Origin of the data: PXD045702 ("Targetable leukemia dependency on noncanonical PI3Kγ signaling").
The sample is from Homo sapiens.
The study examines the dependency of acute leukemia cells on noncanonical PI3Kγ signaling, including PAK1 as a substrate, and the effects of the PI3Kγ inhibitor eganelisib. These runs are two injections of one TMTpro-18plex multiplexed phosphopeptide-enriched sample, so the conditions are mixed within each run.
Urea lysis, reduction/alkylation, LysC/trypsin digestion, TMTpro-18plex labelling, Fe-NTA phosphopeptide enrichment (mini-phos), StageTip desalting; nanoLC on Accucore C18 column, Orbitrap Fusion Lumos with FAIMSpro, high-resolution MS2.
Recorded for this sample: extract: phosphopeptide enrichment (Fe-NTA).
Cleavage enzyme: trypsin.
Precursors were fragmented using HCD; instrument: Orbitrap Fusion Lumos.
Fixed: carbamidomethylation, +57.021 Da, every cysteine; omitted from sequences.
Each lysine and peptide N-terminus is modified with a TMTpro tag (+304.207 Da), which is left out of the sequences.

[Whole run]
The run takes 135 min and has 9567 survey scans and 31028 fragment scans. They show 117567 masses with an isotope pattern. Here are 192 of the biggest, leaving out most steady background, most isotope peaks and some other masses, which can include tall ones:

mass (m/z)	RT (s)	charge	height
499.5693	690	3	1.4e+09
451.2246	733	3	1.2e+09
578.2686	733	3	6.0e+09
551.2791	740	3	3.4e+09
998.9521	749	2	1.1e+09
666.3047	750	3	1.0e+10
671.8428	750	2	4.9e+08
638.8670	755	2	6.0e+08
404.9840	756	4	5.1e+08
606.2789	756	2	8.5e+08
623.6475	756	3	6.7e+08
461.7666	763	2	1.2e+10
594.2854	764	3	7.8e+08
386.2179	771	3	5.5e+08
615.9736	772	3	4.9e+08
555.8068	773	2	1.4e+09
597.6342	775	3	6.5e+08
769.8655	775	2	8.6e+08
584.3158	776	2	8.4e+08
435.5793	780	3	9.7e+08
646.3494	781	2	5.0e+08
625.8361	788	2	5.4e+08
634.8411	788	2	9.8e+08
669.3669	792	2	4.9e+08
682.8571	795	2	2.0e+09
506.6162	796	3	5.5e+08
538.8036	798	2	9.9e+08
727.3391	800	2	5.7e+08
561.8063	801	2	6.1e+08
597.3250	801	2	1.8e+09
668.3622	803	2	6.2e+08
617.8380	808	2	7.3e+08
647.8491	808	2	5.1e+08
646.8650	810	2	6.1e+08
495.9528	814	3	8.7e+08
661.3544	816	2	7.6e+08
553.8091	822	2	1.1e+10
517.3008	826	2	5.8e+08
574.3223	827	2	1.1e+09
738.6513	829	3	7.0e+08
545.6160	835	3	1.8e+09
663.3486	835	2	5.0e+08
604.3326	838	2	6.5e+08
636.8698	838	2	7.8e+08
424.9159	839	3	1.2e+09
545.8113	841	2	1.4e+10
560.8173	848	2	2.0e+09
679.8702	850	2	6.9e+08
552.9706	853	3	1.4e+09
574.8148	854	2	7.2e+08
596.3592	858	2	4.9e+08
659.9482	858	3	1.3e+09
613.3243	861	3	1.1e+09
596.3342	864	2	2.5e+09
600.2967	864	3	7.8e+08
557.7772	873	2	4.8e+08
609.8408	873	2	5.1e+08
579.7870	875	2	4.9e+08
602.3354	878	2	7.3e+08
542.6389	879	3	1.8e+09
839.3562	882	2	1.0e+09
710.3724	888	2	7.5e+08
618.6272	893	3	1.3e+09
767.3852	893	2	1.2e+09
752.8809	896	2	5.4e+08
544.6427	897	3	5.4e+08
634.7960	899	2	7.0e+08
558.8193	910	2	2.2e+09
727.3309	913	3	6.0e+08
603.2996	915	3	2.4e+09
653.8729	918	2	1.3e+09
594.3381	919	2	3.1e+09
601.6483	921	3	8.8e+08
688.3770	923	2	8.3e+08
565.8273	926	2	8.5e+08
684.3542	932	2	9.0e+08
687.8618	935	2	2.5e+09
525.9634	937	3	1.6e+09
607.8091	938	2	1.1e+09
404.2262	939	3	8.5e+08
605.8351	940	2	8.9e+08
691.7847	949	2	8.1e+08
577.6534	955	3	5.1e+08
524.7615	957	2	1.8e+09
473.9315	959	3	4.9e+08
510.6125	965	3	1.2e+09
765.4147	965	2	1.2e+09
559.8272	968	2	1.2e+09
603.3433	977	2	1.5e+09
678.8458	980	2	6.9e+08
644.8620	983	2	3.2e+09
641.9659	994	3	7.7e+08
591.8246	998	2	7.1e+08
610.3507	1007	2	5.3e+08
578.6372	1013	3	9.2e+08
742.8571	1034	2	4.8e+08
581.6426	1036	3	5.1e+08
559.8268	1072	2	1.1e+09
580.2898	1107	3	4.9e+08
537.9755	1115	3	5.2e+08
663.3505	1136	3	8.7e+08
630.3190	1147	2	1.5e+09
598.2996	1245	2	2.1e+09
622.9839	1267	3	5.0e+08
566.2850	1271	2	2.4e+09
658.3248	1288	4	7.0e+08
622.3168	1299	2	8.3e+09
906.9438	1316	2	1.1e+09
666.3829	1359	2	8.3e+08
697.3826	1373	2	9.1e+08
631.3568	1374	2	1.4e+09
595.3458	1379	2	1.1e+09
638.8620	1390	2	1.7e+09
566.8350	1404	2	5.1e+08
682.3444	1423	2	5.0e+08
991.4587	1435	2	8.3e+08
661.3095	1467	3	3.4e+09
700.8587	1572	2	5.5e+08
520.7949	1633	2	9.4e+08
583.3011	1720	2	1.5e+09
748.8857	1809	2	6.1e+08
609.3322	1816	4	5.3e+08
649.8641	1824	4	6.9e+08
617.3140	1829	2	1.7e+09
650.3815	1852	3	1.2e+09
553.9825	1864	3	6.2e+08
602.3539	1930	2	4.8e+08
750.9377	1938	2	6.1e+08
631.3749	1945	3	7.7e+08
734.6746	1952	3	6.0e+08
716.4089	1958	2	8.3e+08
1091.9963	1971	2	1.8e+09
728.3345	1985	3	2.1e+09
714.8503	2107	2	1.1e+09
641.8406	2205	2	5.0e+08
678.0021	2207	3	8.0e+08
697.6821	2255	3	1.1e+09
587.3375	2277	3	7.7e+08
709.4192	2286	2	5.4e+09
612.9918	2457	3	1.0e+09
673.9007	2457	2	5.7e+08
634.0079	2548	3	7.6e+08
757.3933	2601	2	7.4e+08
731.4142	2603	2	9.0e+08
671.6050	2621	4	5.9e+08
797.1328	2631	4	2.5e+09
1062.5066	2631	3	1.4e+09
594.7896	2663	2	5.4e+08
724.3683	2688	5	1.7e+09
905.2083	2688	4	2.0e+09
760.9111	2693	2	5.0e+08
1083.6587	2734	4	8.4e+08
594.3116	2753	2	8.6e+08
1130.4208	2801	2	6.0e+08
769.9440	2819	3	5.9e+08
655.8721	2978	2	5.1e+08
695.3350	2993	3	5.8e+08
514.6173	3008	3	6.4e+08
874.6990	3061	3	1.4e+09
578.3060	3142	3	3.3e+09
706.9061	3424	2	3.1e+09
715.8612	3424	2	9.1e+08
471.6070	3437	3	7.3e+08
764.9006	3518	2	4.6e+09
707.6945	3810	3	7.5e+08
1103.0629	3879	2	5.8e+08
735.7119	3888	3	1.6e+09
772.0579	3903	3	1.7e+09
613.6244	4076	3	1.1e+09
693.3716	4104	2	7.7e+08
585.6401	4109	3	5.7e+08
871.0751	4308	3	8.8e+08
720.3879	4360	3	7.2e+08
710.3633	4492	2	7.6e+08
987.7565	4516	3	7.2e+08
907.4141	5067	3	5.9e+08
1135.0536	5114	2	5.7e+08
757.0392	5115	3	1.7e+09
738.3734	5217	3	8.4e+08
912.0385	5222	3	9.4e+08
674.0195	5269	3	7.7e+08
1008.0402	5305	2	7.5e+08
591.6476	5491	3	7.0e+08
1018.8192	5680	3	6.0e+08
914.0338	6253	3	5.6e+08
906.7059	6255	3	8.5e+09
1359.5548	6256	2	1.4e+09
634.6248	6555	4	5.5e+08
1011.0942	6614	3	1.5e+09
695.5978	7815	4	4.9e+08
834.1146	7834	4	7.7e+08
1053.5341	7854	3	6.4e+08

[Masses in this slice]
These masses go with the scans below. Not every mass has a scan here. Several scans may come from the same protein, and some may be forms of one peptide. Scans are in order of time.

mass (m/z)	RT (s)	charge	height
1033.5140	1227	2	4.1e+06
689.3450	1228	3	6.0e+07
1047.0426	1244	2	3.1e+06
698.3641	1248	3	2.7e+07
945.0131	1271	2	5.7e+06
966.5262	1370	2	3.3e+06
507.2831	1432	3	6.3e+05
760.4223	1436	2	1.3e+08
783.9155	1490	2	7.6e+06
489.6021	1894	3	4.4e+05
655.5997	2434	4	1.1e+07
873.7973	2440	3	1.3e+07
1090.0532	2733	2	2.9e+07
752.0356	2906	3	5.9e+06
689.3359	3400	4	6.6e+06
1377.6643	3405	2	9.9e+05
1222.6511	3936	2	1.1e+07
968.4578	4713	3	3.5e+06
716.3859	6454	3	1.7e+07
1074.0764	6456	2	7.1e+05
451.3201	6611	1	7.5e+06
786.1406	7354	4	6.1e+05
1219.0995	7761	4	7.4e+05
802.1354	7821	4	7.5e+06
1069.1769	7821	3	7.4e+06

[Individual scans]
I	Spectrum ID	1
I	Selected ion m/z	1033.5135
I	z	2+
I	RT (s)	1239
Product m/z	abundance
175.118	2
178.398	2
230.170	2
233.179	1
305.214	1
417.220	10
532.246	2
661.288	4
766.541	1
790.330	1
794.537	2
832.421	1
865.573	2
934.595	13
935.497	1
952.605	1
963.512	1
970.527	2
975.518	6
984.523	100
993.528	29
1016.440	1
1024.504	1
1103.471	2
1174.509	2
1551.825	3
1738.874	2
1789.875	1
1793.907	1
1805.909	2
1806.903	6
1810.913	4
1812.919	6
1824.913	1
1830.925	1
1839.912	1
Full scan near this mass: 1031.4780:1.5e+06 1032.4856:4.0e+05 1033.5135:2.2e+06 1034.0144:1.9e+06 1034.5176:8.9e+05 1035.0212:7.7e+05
Matched peaks:
y(1) +R 175.12
y(3) +QN 417.22
y(4) +D 532.25
y(5) +E 661.29
y(6) +E 790.33
b(2) +GK 794.54
b(3) +A 865.57
y(8)-18 1016.44
y(9)-98 1103.47
y(10)-98 1174.51
b(4)-98 934.60
b(9)-98 1551.83
a(2) 766.54
precursor-98(2+) 984.52
precursor-18(2+) 1024.50
whole tag 305.21
Peptide call: GKAS(ph)PFEEDQNR, 99%
Source protein: Pumilio homolog 2 (PUM2, Q8TB72)

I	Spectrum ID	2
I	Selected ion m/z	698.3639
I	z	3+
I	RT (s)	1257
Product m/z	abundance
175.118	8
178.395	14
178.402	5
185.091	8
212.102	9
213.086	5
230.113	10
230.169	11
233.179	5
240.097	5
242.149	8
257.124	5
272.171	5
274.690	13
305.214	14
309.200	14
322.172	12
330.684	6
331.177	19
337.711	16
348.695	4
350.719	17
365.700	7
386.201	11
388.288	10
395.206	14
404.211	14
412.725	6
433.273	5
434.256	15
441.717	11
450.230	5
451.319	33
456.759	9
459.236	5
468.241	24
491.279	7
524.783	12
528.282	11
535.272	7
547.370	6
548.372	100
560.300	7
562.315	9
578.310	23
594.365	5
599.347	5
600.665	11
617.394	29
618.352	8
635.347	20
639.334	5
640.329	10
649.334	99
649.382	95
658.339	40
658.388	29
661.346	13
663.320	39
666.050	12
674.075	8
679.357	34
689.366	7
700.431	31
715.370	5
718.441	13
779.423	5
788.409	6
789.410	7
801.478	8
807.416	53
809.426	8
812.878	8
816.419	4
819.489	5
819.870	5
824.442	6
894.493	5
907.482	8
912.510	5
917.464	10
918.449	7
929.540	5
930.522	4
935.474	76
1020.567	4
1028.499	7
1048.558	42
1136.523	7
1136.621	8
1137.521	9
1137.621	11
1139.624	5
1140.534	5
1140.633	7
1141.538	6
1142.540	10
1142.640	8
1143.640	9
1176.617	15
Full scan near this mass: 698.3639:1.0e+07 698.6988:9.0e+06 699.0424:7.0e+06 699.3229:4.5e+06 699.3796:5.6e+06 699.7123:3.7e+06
Matched peaks:
y(1) +K 451.32
y(2) +P 548.37
y(2)(2+) 274.69
y(3) +S(ph) 715.37
y(4) +T 816.42
y(5) +T 917.46
y(5)(2+) 459.24
b(1) +E 434.26
b(2) +G 491.28
b(3) +S 578.31
b(4) +T 679.36
b(5) +Q 807.42
b(6) +Q 935.47
b(7) +L 1048.56
b(8) +Q 1176.62
y(3)-98 617.39
y(3)-98(2+) 309.20
y(4)-98 718.44
y(5)-98 819.49
y(5)-18(2+) 450.23
y(6)-17 1028.50
b(3)-18 560.30
b(4)-18 661.35
b(5)-18 789.41
b(6)-17 918.45
a(5) 779.42
a(6) 907.48
a(7) 1020.57
whole tag 305.21
Peptide call: EGSTQQLQTTS(ph)PK, 99%
Source protein: RNA-binding protein 26 (RBM26, Q5T8P6)

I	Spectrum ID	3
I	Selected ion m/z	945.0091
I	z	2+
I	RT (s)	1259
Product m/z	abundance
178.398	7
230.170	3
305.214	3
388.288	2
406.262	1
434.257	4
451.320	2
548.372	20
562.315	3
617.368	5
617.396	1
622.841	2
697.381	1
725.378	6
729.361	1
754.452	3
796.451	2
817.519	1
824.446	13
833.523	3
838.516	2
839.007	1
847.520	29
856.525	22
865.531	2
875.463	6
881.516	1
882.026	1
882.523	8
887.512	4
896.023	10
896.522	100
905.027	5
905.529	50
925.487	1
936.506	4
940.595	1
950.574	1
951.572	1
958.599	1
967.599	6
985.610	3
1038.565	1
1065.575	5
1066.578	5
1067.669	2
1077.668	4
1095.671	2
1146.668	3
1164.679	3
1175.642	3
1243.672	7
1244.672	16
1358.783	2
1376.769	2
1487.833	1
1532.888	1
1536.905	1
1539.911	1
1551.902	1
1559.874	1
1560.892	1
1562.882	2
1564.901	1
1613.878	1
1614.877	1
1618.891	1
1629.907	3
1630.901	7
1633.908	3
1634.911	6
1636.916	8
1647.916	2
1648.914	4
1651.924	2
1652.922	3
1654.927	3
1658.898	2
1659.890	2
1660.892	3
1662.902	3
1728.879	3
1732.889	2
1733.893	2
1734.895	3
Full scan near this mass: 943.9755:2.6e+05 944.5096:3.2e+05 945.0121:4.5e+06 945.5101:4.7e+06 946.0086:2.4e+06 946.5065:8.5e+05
Matched peaks:
y(1) +K 451.32
y(2) +P 548.37
y(6) 1065.58
b(1) +E 434.26
b(2) +Q 562.32
b(3) +Y 725.38
b(4) +V 824.45
y(3)-98 617.40
y(6)-98 967.60
b(8)-98 1243.67
a(1) 406.26
a(3) 697.38
a(4) 796.45
precursor-98(2+) 896.02
precursor-17(2+) 936.51
whole tag 305.21
y(6) iso1 1066.58
Peptide call: EQYVPPRS(ph)PK, 99%
Source protein: La-related protein 4 (LARP4, Q71RC2)

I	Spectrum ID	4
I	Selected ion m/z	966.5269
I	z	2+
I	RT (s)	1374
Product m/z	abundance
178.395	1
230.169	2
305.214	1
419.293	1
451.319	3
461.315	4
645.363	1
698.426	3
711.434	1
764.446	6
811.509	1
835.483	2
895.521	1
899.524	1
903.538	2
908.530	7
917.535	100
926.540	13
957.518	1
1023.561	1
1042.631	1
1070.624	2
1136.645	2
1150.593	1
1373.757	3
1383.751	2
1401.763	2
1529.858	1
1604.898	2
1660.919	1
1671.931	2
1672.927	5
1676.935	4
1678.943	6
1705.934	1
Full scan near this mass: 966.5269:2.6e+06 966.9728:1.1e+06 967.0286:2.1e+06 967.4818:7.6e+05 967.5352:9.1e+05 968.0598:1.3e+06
Matched peaks:
y(1) +K 451.32
y(4) +PSE 764.45
y(5) +A 835.48
y(7) +ST 1023.56
y(8) +L 1136.65
b(1) +R 461.32
y(11)-98 1373.76
b(4)-98 698.43
b(5)-98 811.51
b(8)-98 1070.62
b(8)-18 1150.59
b(11)-98 1383.75
precursor-98(2+) 917.54
precursor-18(2+) 957.52
whole tag 305.21
Peptide call: RPAS(ph)LSTAPSEK, 99%
Source protein: Centrosomal protein of 131 kDa (CEP131, Q9UPN4)

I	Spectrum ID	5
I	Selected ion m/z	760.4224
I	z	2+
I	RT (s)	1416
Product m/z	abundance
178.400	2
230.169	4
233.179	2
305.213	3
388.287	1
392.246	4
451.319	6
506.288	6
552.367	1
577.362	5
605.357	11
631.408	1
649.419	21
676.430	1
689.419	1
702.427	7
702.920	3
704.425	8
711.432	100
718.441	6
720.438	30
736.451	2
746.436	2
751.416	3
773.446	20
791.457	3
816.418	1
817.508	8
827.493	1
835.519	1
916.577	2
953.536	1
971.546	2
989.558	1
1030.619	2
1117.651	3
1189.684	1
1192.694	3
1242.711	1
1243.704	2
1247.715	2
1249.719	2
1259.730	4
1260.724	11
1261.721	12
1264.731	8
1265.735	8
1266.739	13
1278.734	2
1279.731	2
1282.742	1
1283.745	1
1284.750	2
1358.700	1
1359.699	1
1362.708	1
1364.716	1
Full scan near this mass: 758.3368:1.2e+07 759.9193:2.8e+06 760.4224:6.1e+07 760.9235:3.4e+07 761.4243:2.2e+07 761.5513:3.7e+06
Matched peaks:
y(1) +K 451.32
y(2) +T 552.37
y(3) +P 649.42
y(4) +S(ph) 816.42
b(1) +S 392.25
b(2) +N 506.29
b(3) +V 605.36
b(4) +V 704.43
y(3)-18 631.41
y(4)-98 718.44
y(5)-98 817.51
y(6)-98 916.58
y(7)-98 1030.62
b(5)-98 773.45
b(7)-98 971.55
a(3) 577.36
a(4) 676.43
precursor-98(2+) 711.43
precursor-18(2+) 751.42
whole tag 305.21
Peptide call: SNVVS(ph)PTK, 99%
Source protein: La-related protein 4 (LARP4, Q71RC2)

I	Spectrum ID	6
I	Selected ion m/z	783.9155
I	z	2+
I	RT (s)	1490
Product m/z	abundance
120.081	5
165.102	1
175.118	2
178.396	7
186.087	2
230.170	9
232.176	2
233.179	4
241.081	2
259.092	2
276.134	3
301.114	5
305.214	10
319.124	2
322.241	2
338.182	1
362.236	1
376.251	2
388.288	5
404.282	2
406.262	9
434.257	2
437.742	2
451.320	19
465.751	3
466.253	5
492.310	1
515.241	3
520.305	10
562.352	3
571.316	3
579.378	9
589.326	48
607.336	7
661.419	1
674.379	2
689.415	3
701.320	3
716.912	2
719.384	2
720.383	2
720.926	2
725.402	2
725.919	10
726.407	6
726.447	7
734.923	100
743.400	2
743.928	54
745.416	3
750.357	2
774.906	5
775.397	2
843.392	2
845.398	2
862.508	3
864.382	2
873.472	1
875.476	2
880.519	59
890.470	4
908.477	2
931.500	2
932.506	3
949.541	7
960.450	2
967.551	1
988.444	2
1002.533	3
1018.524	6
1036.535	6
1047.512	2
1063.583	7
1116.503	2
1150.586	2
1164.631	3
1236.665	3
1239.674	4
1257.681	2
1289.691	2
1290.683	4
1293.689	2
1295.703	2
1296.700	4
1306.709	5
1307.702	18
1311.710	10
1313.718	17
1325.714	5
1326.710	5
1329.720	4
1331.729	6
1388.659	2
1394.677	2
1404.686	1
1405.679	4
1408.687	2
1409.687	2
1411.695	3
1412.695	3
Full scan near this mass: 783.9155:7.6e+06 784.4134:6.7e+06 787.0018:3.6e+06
Matched peaks:
y(1) +K 451.32
y(2) +Q 579.38
y(3) +F 726.45
y(5) +PG 880.52
y(6) +S(ph) 1047.51
b(1) +T 406.26
b(2) +N 520.31
b(6) 988.44
b(7) +Q 1116.50
y(2)-17 562.35
y(6)-98 949.54
y(7)-98 1063.58
b(3)-98 589.33
b(5)-98 743.40
b(6)-98 890.47
b(7)-98 1018.52
a(2) 492.31
a(6) 960.45
precursor-98(2+) 734.92
precursor-18(2+) 774.91
precursor-17(2+) 775.40
int. FQ 276.13
immonium F 120.08
whole tag 305.21
Peptide call: TNS(ph)PGFQK, 99%
Source protein: RNA-binding protein 26 (RBM26, Q5T8P6)

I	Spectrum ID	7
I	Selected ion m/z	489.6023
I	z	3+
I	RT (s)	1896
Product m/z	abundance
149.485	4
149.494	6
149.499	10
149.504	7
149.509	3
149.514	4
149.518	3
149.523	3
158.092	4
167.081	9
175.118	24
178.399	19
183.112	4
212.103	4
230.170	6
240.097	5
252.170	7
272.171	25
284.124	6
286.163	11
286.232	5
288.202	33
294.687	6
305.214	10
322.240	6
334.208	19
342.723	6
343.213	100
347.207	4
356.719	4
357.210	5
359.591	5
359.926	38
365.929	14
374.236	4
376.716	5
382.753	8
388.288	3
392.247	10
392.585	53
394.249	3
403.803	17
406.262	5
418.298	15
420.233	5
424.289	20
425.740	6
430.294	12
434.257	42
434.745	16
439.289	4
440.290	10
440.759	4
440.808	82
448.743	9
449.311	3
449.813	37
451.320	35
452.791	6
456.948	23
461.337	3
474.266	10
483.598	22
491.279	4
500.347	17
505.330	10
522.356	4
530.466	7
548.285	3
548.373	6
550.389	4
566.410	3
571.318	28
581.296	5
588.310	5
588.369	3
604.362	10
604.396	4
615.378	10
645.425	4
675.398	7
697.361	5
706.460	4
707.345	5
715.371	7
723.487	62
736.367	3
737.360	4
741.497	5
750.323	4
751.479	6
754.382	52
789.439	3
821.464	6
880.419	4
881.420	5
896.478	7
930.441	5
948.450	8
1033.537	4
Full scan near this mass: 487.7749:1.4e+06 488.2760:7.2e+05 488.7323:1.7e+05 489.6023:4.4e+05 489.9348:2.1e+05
Matched peaks: -
Peptide call: unassigned

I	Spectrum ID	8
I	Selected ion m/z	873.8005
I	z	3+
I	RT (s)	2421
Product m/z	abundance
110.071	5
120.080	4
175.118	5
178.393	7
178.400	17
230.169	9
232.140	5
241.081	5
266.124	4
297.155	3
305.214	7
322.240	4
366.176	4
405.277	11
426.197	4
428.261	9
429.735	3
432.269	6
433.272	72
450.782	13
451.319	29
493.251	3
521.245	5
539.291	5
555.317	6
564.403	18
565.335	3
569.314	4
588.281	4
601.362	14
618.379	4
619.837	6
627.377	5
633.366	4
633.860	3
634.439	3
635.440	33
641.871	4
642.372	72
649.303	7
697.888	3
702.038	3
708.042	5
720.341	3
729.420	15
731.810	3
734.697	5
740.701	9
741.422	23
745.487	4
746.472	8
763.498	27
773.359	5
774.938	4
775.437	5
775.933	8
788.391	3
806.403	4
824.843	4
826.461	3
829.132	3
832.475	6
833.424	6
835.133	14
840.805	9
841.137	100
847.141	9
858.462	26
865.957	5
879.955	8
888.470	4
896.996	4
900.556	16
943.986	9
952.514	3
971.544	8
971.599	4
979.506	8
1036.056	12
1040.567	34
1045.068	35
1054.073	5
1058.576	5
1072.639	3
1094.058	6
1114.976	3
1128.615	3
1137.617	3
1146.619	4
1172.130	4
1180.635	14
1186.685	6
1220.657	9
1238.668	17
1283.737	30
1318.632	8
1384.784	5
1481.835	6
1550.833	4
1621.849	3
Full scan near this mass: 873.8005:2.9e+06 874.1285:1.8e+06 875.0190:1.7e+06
Matched peaks:
y(1) +K 451.32
y(2) +L 564.40
y(3) +A 635.44
y(4) +Q 763.50
y(5) +H 900.56
y(5)(2+) 450.78
y(6) +A 971.60
y(7) +T 1072.64
y(8)(2+) +G 565.34
y(9) +G 1186.69
y(10) +P 1283.74
y(10)(2+) 642.37
y(11) +T 1384.78
y(12) +P 1481.84
y(12)(2+) 741.42
y(18)(2+) 1094.06
b(1) +Q 433.27
b(3) +PA 601.36
b(4) +Q 729.42
b(5) +E 858.46
b(6) +L 971.54
y(4)-18 745.49
y(4)-17 746.47
y(10)-18(2+) 633.37
y(10)-17(2+) 633.86
y(13)-98(2+) 775.93
y(14)-98(2+) 832.48
y(15)-98(2+) 897.00
y(18)-98(2+) 1045.07
b(7)-98 1040.57
b(8)-98 1137.62
b(9)-98 1238.67
b(9)-18 1318.63
b(14)-98 1621.85
b(15)-98(2+) 879.96
b(16)-98(2+) 943.99
b(17)-98(2+) 979.51
a(1) 405.28
precursor-98(3+) 841.14
int. HQ 266.12
int. PAQ 297.16
int. PAQE 426.20
int. PGGTAH 521.25
immonium H 110.07
whole tag 305.21
Peptide call: QPAQELS(ph)PTPGGTAHQALK, 99%
Source protein: Centrosomal protein of 131 kDa (CEP131, Q9UPN4)

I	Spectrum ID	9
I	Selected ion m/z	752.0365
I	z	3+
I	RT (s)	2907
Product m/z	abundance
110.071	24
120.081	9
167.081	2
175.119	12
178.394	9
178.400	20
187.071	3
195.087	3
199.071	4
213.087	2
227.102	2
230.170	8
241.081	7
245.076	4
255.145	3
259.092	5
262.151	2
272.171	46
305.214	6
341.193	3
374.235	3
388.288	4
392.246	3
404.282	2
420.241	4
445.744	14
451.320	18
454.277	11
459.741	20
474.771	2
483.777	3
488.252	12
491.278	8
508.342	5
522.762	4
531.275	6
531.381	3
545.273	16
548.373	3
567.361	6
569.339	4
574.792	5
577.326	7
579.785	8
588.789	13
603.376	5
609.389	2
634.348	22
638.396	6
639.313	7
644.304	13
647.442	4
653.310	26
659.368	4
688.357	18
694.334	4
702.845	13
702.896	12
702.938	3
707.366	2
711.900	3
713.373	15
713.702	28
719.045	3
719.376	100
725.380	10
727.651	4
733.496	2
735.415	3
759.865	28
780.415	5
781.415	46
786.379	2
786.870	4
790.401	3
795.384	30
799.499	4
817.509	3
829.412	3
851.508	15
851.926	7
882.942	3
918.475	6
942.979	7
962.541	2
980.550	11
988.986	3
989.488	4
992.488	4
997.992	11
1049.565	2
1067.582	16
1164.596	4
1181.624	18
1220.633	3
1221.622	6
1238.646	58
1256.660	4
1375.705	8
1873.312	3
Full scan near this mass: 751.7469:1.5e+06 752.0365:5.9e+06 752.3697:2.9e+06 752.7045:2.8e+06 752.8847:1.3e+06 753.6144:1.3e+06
Matched peaks:
y(1) +R 175.12
y(2) +P 272.17
b(1) +S 392.25
b(3) +GQ 577.33
b(4) +G 634.35
b(5) +F 781.42
b(6) +H 918.48
b(6)(2+) 459.74
b(7)(2+) +G 488.25
b(8)(2+) +N 545.27
b(9)(2+) +S 588.79
b(10)(2+) +E 653.31
b(11)(2+) +V 702.85
b(12)(2+) +N 759.87
b(13)(2+) +A 795.38
b(14)(2+) +I 851.93
y(2)-17 255.15
y(3)-98 341.19
y(4)-98 454.28
y(5)-98 567.36
y(6)-98 638.40
y(8)-98 851.51
y(9)-98 980.55
y(10)-98 1067.58
y(11)-98 1181.62
y(12)-98 1238.65
y(13)-98 1375.71
y(13)-98(2+) 688.36
y(15)-98(2+) 790.40
y(17)-98(2+) 882.94
b(9)-18(2+) 579.79
b(10)-18(2+) 644.30
b(11)-17(2+) 694.33
b(13)-18(2+) 786.38
b(13)-17(2+) 786.87
b(16)-98(2+) 942.98
precursor-98(3+) 719.38
int. HG 195.09
immonium H 110.07
immonium F 120.08
whole tag 305.21
Peptide call: SGQGFHGNSEVNAILS(ph)PR, 99%
Source protein: Pumilio homolog 2 (PUM2, Q8TB72)

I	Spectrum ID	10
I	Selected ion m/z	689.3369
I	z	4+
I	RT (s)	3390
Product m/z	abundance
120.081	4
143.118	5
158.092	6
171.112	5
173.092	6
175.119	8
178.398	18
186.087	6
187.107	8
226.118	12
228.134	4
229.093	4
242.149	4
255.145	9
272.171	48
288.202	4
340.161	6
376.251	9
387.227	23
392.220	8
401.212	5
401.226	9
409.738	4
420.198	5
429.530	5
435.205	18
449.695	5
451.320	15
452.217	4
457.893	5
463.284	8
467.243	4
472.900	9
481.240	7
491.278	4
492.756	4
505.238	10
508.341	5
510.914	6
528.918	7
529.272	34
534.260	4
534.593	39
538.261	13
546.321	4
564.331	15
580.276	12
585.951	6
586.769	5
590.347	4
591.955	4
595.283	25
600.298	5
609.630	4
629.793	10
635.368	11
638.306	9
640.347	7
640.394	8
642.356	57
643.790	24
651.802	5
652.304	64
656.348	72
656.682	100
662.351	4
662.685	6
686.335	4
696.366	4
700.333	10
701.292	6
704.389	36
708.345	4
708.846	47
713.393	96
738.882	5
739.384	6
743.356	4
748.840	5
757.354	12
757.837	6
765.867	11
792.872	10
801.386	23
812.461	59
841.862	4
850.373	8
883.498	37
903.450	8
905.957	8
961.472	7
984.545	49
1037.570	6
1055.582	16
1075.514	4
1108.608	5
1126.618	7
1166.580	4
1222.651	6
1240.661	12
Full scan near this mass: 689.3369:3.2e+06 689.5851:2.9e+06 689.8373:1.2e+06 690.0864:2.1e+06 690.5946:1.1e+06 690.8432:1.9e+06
Matched peaks:
y(1) +R 175.12
y(2) +P 272.17
y(3) +E 401.21
y(4) +Q 529.27
y(5) +L 642.36
y(6) +A 713.39
y(7) +V 812.46
y(8) +A 883.50
y(9) +T 984.55
y(10) +A 1055.58
y(11) +A 1126.62
y(12) +N 1240.66
b(1) +A 376.25
b(2) +S 463.28
b(3) +T 564.33
b(4) +A 635.37
y(1)-17 158.09
y(2)-17 255.15
y(6)-17 696.37
y(10)-18 1037.57
y(11)-18 1108.61
y(12)-18 1222.65
b(3)-18 546.32
b(5)-98 704.39
b(7)-98 961.47
b(8)-98 1075.51
int. AVA 242.15
Peptide call: ASTAS(ph)PCNNNINAATAVALQEPR, 99%
Source protein: La-related protein 4 (LARP4, Q71RC2)

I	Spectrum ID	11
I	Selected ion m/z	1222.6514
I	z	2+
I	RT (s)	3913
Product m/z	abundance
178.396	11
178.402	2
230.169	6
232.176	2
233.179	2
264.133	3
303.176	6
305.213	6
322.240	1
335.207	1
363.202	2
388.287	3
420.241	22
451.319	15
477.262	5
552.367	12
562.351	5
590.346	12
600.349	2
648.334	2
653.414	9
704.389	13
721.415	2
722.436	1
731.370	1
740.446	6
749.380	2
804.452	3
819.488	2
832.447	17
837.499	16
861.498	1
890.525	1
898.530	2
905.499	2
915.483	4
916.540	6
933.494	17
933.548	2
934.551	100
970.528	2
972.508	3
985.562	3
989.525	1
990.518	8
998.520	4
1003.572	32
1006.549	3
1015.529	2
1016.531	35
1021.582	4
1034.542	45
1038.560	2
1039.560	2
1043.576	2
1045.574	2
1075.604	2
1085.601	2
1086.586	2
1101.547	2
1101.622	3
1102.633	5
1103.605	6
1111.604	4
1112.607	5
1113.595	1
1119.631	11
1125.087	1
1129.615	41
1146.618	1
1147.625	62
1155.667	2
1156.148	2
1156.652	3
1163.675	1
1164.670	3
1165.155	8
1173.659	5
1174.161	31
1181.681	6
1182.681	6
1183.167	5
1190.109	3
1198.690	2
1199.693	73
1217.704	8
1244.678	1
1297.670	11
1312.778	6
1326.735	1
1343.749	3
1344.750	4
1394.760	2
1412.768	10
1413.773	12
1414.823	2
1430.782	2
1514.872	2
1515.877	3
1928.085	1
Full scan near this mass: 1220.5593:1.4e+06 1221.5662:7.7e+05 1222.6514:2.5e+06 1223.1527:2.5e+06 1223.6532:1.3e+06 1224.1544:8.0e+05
Matched peaks:
y(1) +K 451.32
y(2) +T 552.37
y(3) +T 653.41
y(4) +S 740.45
y(5) +P 837.50
y(6) +P 934.55
y(7) +S(ph) 1101.55
y(9) +PV 1297.67
b(1) +D 420.24
b(2) +G 477.26
b(3) +L 590.35
b(4) +N 704.39
b(5) +Q 832.45
b(6) +T 933.49
b(7) +T 1034.54
b(8) +I 1147.63
b(9) +P 1244.68
b(10) +V 1343.75
y(4)-18 722.44
y(5)-18 819.49
y(6)-18 916.54
y(7)-98 1003.57
y(8)-98 1102.63
y(9)-98 1199.69
y(9)-98(2+) 600.35
y(10)-98 1312.78
y(12)-98 1514.87
b(6)-18 915.48
b(7)-18 1016.53
b(8)-18 1129.62
b(11)-98 1412.77
a(3) 562.35
a(5) 804.45
a(6) 905.50
a(7) 1006.55
a(8) 1119.63
precursor-98(2+) 1173.66
whole tag 305.21
b(10) iso1 1344.75
b(11)-98 iso1 1413.77
Peptide call: DGLNQTTIPVS(ph)PPSTTK, 99%
Source protein: La-related protein 4 (LARP4, Q71RC2)

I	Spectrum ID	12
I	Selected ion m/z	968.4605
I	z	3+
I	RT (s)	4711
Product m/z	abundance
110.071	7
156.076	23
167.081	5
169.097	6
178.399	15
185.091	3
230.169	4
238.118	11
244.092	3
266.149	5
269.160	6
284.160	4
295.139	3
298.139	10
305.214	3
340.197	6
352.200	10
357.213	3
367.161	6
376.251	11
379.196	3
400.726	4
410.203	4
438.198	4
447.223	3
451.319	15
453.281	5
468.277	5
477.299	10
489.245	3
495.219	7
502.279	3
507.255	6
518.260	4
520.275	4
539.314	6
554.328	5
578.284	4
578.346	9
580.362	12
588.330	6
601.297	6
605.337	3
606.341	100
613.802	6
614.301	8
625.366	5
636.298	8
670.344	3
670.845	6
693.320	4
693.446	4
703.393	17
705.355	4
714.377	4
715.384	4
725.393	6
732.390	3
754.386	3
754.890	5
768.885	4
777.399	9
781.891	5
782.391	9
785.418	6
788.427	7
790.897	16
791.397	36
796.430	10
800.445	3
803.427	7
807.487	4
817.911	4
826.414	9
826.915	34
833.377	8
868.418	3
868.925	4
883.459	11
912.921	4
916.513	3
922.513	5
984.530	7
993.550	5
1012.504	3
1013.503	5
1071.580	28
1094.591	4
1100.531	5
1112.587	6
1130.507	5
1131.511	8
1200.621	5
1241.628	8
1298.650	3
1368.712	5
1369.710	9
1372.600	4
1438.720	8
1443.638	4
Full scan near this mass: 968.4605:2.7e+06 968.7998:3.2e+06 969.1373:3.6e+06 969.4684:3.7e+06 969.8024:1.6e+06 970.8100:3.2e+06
Matched peaks:
y(1) +K 451.32
y(2) +E 580.36
y(3) +L 693.45
y(4) +N 807.49
y(5) +D 922.51
y(6) +A 993.55
y(7) +T 1094.59
b(1) +Y 468.28
b(2) +A 539.31
b(3) +W 725.39
b(4) +A 796.43
b(5) +S 883.46
b(6) +E 1012.50
whole tag 305.21
Peptide call: YAWASEEDDAS(ph)SLTADNLEK, 50% / YAWASEEDDASS(ph)LTADNLEK, 40%
Source protein: a variant or close relative of Centrosomal protein of 131 kDa (CEP131, Q9UPN4)

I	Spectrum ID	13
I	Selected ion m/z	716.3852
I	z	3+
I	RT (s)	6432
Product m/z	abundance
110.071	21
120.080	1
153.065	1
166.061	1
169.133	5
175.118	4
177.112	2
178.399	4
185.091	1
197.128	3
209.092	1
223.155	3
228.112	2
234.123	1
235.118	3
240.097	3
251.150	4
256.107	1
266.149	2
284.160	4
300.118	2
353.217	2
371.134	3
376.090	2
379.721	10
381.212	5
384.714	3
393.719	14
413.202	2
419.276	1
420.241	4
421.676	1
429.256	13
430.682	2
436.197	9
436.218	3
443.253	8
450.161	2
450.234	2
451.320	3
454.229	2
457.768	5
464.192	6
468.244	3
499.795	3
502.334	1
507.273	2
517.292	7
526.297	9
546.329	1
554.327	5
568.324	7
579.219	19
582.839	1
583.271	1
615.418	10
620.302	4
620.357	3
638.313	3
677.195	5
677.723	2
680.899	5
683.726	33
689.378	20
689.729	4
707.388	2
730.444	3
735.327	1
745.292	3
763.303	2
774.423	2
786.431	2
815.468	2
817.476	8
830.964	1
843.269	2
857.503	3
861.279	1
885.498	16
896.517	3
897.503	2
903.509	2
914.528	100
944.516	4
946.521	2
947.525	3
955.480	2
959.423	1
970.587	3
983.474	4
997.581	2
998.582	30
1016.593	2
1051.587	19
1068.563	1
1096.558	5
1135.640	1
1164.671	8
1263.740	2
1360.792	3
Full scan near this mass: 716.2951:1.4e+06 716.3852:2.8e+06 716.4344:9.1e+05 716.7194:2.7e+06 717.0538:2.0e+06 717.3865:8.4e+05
Matched peaks:
y(1) +R 175.12
y(4) +ILT 502.33
y(5) +L 615.42
y(6) +D 730.44
y(7) +S 817.48
y(8) +P 914.53
y(8)(2+) 457.77
y(9) +H 1051.59
y(9)(2+) 526.30
y(10) +L 1164.67
y(10)(2+) 582.84
y(11) +V 1263.74
y(12) +P 1360.79
y(12)(2+) 680.90
b(1) +D 420.24
b(2) +S 507.27
b(3) +L 620.36
b(6) +S(ph)PV 983.47
b(7) +L 1096.56
y(8)-18 896.52
y(8)-17 897.50
y(9)-18(2+) 517.29
y(15)-98(2+) 815.47
b(4)-98 689.38
b(5)-98 786.43
b(6)-98 885.50
b(7)-98 998.58
b(8)-98 1135.64
b(8)-98(2+) 568.32
b(12)-98(2+) 774.42
b(13)-98(2+) 830.96
a(6) 955.48
a(7) 1068.56
precursor-98(3+) 683.73
int. PV-28 169.13
int. PS 185.09
int. PV 197.13
int. LH-28 223.16
int. HP 235.12
int. LH 251.15
int. PSD 300.12
int. PSDL 413.20
immonium H 110.07
Peptide call: DSLS(ph)PVLHPSDLILTR, 99%
Source protein: GPN-loop GTPase 1 (GPN1, Q9HCN4)

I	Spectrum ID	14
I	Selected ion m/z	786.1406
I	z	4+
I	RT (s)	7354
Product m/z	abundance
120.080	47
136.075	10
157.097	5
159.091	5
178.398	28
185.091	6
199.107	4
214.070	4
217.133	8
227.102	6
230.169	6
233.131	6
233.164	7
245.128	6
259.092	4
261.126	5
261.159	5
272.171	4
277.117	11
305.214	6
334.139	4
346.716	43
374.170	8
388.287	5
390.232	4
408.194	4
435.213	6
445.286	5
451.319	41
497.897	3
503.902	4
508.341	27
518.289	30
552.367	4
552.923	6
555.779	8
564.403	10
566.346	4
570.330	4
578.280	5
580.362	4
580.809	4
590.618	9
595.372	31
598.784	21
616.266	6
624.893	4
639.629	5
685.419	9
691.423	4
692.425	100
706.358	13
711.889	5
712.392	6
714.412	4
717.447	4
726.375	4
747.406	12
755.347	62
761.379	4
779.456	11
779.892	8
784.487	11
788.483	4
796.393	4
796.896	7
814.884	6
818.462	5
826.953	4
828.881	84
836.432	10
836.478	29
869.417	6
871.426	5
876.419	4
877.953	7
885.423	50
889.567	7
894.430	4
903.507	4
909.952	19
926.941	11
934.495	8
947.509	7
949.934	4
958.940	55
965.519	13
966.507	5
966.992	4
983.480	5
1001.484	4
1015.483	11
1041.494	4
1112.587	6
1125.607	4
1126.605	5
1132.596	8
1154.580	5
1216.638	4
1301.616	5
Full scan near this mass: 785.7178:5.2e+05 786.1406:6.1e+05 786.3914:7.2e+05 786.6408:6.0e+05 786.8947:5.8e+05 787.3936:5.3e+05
Matched peaks:
y(1) +K 451.32
y(2) +G 508.34
y(3) +S 595.37
y(4) +P 692.43
y(4)(2+) 346.72
y(5) +S 779.46
y(5)(2+) 390.23
y(6) +G 836.48
y(7) +E 965.52
y(8) +F 1112.59
b(3) +SGS(ph) 616.27
b(5) +PR 869.42
b(5)(2+) 435.21
b(8)(2+) +PTE 598.78
b(11)(2+) +PTD 755.35
b(12)(2+) +F 828.88
b(13)(2+) +L 885.42
b(14)(2+) +M(ox) 958.94
b(15)(2+) +L 1015.48
y(6)-18 818.46
y(7)-18 947.51
b(3)-98 518.29
b(11)-98(2+) 706.36
b(12)-98(2+) 779.89
b(13)-98(2+) 836.43
b(13)-18(2+) 876.42
b(14)-98(2+) 909.95
b(14)-18(2+) 949.93
int. SP-28 157.10
int. SP 185.09
int. PT 199.11
int. EP 227.10
int. LM(ox)-28 233.13
int. FL-28 233.16
int. LM(ox) 261.13
int. FL 261.16
int. FE 277.12
int. FEG 334.14
int. FLM(ox) 408.19
immonium F 120.08
whole tag 305.21
Peptide call: SGS(ph)PRPTEPTDFLM(ox)LFEGSPSGK, 85% / S(ph)GSPRPTEPTDFLM(ox)LFEGSPSGK, 15%
Source protein: Centrosomal protein of 131 kDa (CEP131, Q9UPN4)

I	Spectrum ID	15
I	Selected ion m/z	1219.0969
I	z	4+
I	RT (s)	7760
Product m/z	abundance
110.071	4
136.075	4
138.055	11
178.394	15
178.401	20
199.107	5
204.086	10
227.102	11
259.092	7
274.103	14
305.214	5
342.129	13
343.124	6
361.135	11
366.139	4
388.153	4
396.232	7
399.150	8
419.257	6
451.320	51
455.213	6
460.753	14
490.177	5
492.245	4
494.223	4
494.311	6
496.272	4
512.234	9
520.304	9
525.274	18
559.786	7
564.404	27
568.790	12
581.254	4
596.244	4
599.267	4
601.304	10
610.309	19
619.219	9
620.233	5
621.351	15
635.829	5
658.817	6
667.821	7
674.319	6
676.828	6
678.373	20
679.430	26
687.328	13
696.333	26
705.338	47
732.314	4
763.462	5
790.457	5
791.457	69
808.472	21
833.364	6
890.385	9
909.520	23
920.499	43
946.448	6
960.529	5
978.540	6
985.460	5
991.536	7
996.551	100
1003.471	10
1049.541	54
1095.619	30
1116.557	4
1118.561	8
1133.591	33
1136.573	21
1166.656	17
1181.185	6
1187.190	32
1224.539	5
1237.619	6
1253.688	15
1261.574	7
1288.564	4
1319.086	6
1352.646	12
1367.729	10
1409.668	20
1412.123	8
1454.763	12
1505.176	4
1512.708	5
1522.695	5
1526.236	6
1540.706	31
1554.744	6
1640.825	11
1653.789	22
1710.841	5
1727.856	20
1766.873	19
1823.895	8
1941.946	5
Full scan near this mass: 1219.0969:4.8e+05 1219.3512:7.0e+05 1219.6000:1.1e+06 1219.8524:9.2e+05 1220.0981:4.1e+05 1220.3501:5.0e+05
Matched peaks:
y(1) +K 451.32
y(2) +L 564.40
y(3) +D 679.43
y(4) +E 808.47
y(5) +T 909.52
y(6) +S 996.55
y(7) +V 1095.62
y(8) +A 1166.66
y(9) +S 1253.69
y(10) +N 1367.73
y(11) +S 1454.76
y(13) +GE 1640.83
y(14) +S 1727.86
y(16) +DV 1941.95
b(1) +N 419.26
b(2) +T 520.30
b(3) +T 621.35
b(4) +G 678.37
b(5) +I 791.46
b(6) +E 920.50
b(7) +E 1049.54
b(8) +S 1136.57
b(9) +T 1237.62
b(10) +D 1352.65
b(11) +G 1409.67
b(12) +M 1540.71
b(13) +I 1653.79
b(14) +L 1766.87
b(15) +G 1823.90
y(4)-18 790.46
y(6)-18 978.54
y(14)-17 1710.84
b(8)-18 1118.56
b(12)-18 1522.70
a(5) 763.46
a(12) 1512.71
int. PE-28 199.11
int. PE 227.10
int. EE 259.09
int. TDG 274.10
int. PED 342.13
int. STDG 361.14
int. GPED 399.15
int. PEDL 455.21
int. LSYQ 492.25
immonium Y 136.08
whole tag 305.21
Peptide call: NTTGIEESTDGMILGPEDLSYQIYDVSGESNSAVSTEDLK, 99%
Source protein: La-related protein 4 (LARP4, Q71RC2)

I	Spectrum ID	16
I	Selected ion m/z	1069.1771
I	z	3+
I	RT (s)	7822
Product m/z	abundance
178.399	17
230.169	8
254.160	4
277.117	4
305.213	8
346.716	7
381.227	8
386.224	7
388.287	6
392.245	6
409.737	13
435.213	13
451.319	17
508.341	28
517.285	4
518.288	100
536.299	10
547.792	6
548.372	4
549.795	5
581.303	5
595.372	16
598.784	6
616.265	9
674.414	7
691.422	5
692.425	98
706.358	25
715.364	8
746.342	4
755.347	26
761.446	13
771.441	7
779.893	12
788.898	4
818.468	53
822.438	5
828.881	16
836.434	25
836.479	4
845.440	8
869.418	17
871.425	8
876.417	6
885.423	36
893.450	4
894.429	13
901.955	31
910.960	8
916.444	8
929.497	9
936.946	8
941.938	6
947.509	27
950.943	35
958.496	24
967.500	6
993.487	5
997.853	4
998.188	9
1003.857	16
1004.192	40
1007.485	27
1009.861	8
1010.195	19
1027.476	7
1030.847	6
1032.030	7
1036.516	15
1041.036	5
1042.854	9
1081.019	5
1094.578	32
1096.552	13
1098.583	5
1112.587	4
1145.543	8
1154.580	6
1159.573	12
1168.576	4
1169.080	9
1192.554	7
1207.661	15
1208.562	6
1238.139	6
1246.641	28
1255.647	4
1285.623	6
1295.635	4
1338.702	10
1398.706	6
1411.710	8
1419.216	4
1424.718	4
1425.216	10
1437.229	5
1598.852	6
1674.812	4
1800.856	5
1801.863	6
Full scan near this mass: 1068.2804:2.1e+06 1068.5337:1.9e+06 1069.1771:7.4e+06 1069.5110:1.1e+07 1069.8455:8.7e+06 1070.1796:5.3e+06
Compared with scan 14, the neutral mass is about 63.98 Da heavier. The peaks in common include scan 14's b(11)(2+), b(12)(2+), b(13)(2+), y(1), y(2), y(3), y(4) and y(4)(2+).
Matched peaks:
y(1) +K 451.32
y(2) +G 508.34
y(3) +S 595.37
y(4) +P 692.43
y(4)(2+) 346.72
y(6) +GS(ph) 916.44
y(8) +FE 1192.55
y(20)(2+) 1295.64
b(1) +S 392.25
b(3) +GS(ph) 616.27
b(5) +PR 869.42
b(5)(2+) 435.21
b(8)(2+) +PTE 598.78
b(11)(2+) +PTD 755.35
b(12)(2+) +F 828.88
b(13)(2+) +L 885.42
b(14)(2+) +M 950.94
b(15)(2+) +L 1007.49
b(16)(2+) +F 1081.02
b(17)(2+) +E 1145.54
y(4)-18 674.41
y(5)-98 761.45
y(5)-98(2+) 381.23
y(6)-98 818.47
y(6)-98(2+) 409.74
y(7)-98 947.51
y(7)-18 1027.48
y(8)-98 1094.58
y(8)-98(2+) 547.79
y(9)-98 1207.66
y(10)-98 1338.70
y(12)-98 1598.85
y(20)-98(2+) 1246.64
b(3)-98 518.29
b(5)-98 771.44
b(5)-98(2+) 386.22
b(8)-98 1098.58
b(8)-98(2+) 549.80
b(11)-98 1411.71
b(11)-98(2+) 706.36
b(11)-18(2+) 746.34
b(12)-98(2+) 779.89
b(13)-98(2+) 836.43
b(13)-18(2+) 876.42
b(14)-98(2+) 901.96
b(14)-18(2+) 941.94
b(15)-98(2+) 958.50
b(16)-98(2+) 1032.03
b(17)-98(2+) 1096.55
b(19)-98(2+) 1208.56
precursor-98(3+) 1036.52
int. PR 254.16
int. FE 277.12
int. PRPTE 581.30
whole tag 305.21
Peptide call: SGS(ph)PRPTEPTDFLMLFEGS(ph)PSGK, 98%
Source protein: Centrosomal protein of 131 kDa (CEP131, Q9UPN4)

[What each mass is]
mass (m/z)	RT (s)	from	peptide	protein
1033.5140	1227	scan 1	GKAS(ph)PFEEDQNR	PUM2
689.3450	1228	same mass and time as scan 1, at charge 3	GKAS(ph)PFEEDQNR	PUM2
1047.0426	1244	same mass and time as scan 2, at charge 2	EGSTQQLQTTS(ph)PK	RBM26
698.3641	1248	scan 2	EGSTQQLQTTS(ph)PK	RBM26
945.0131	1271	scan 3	EQYVPPRS(ph)PK	LARP4
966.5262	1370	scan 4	RPAS(ph)LSTAPSEK	CEP131
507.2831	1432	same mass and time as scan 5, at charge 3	SNVVS(ph)PTK	LARP4
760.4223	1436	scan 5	SNVVS(ph)PTK	LARP4
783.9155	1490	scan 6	TNS(ph)PGFQK	RBM26
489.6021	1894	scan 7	no label	-
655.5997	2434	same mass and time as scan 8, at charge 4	QPAQELS(ph)PTPGGTAHQALK	CEP131
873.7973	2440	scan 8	QPAQELS(ph)PTPGGTAHQALK	CEP131
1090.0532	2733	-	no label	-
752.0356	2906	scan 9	SGQGFHGNSEVNAILS(ph)PR	PUM2
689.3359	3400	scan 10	ASTAS(ph)PCNNNINAATAVALQEPR	LARP4
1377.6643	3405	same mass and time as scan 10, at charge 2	ASTAS(ph)PCNNNINAATAVALQEPR	LARP4
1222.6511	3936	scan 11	DGLNQTTIPVS(ph)PPSTTK	LARP4
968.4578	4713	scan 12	YAWASEEDDAS(ph)SLTADNLEK (site uncertain)	a variant or close relative of CEP131
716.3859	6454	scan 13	DSLS(ph)PVLHPSDLILTR	GPN1
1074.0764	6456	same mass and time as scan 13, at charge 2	DSLS(ph)PVLHPSDLILTR	GPN1
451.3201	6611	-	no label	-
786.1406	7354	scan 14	SGS(ph)PRPTEPTDFLM(ox)LFEGSPSGK (site uncertain)	CEP131
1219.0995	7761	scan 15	NTTGIEESTDGMILGPEDLSYQIYDVSGESNSAVSTEDLK	LARP4
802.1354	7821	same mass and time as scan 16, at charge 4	SGS(ph)PRPTEPTDFLMLFEGS(ph)PSGK	CEP131
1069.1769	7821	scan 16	SGS(ph)PRPTEPTDFLMLFEGS(ph)PSGK	CEP131

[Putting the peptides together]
- Scans 1 and 9: 2 peptides of Pumilio homolog 2 (PUM2, Q8TB72). These scans cover residues 67-84 and 133-144 of its 1066 residues.
- Scans 2 and 6: 2 peptides of RNA-binding protein 26 (RBM26, Q5T8P6). These scans cover residues 516-523 and 606-618 of its 1007 residues.
- Scans 3, 5, 10, 11 and 15: 5 peptides of La-related protein 4 (LARP4, Q71RC2). These scans cover residues 81-120, 573-589, 593-615, 643-650 and 715-724 of its 724 residues.
- Scans 4, 8, 12, 14 and 16: 4 peptides of Centrosomal protein of 131 kDa (CEP131, Q9UPN4) or of its close relatives.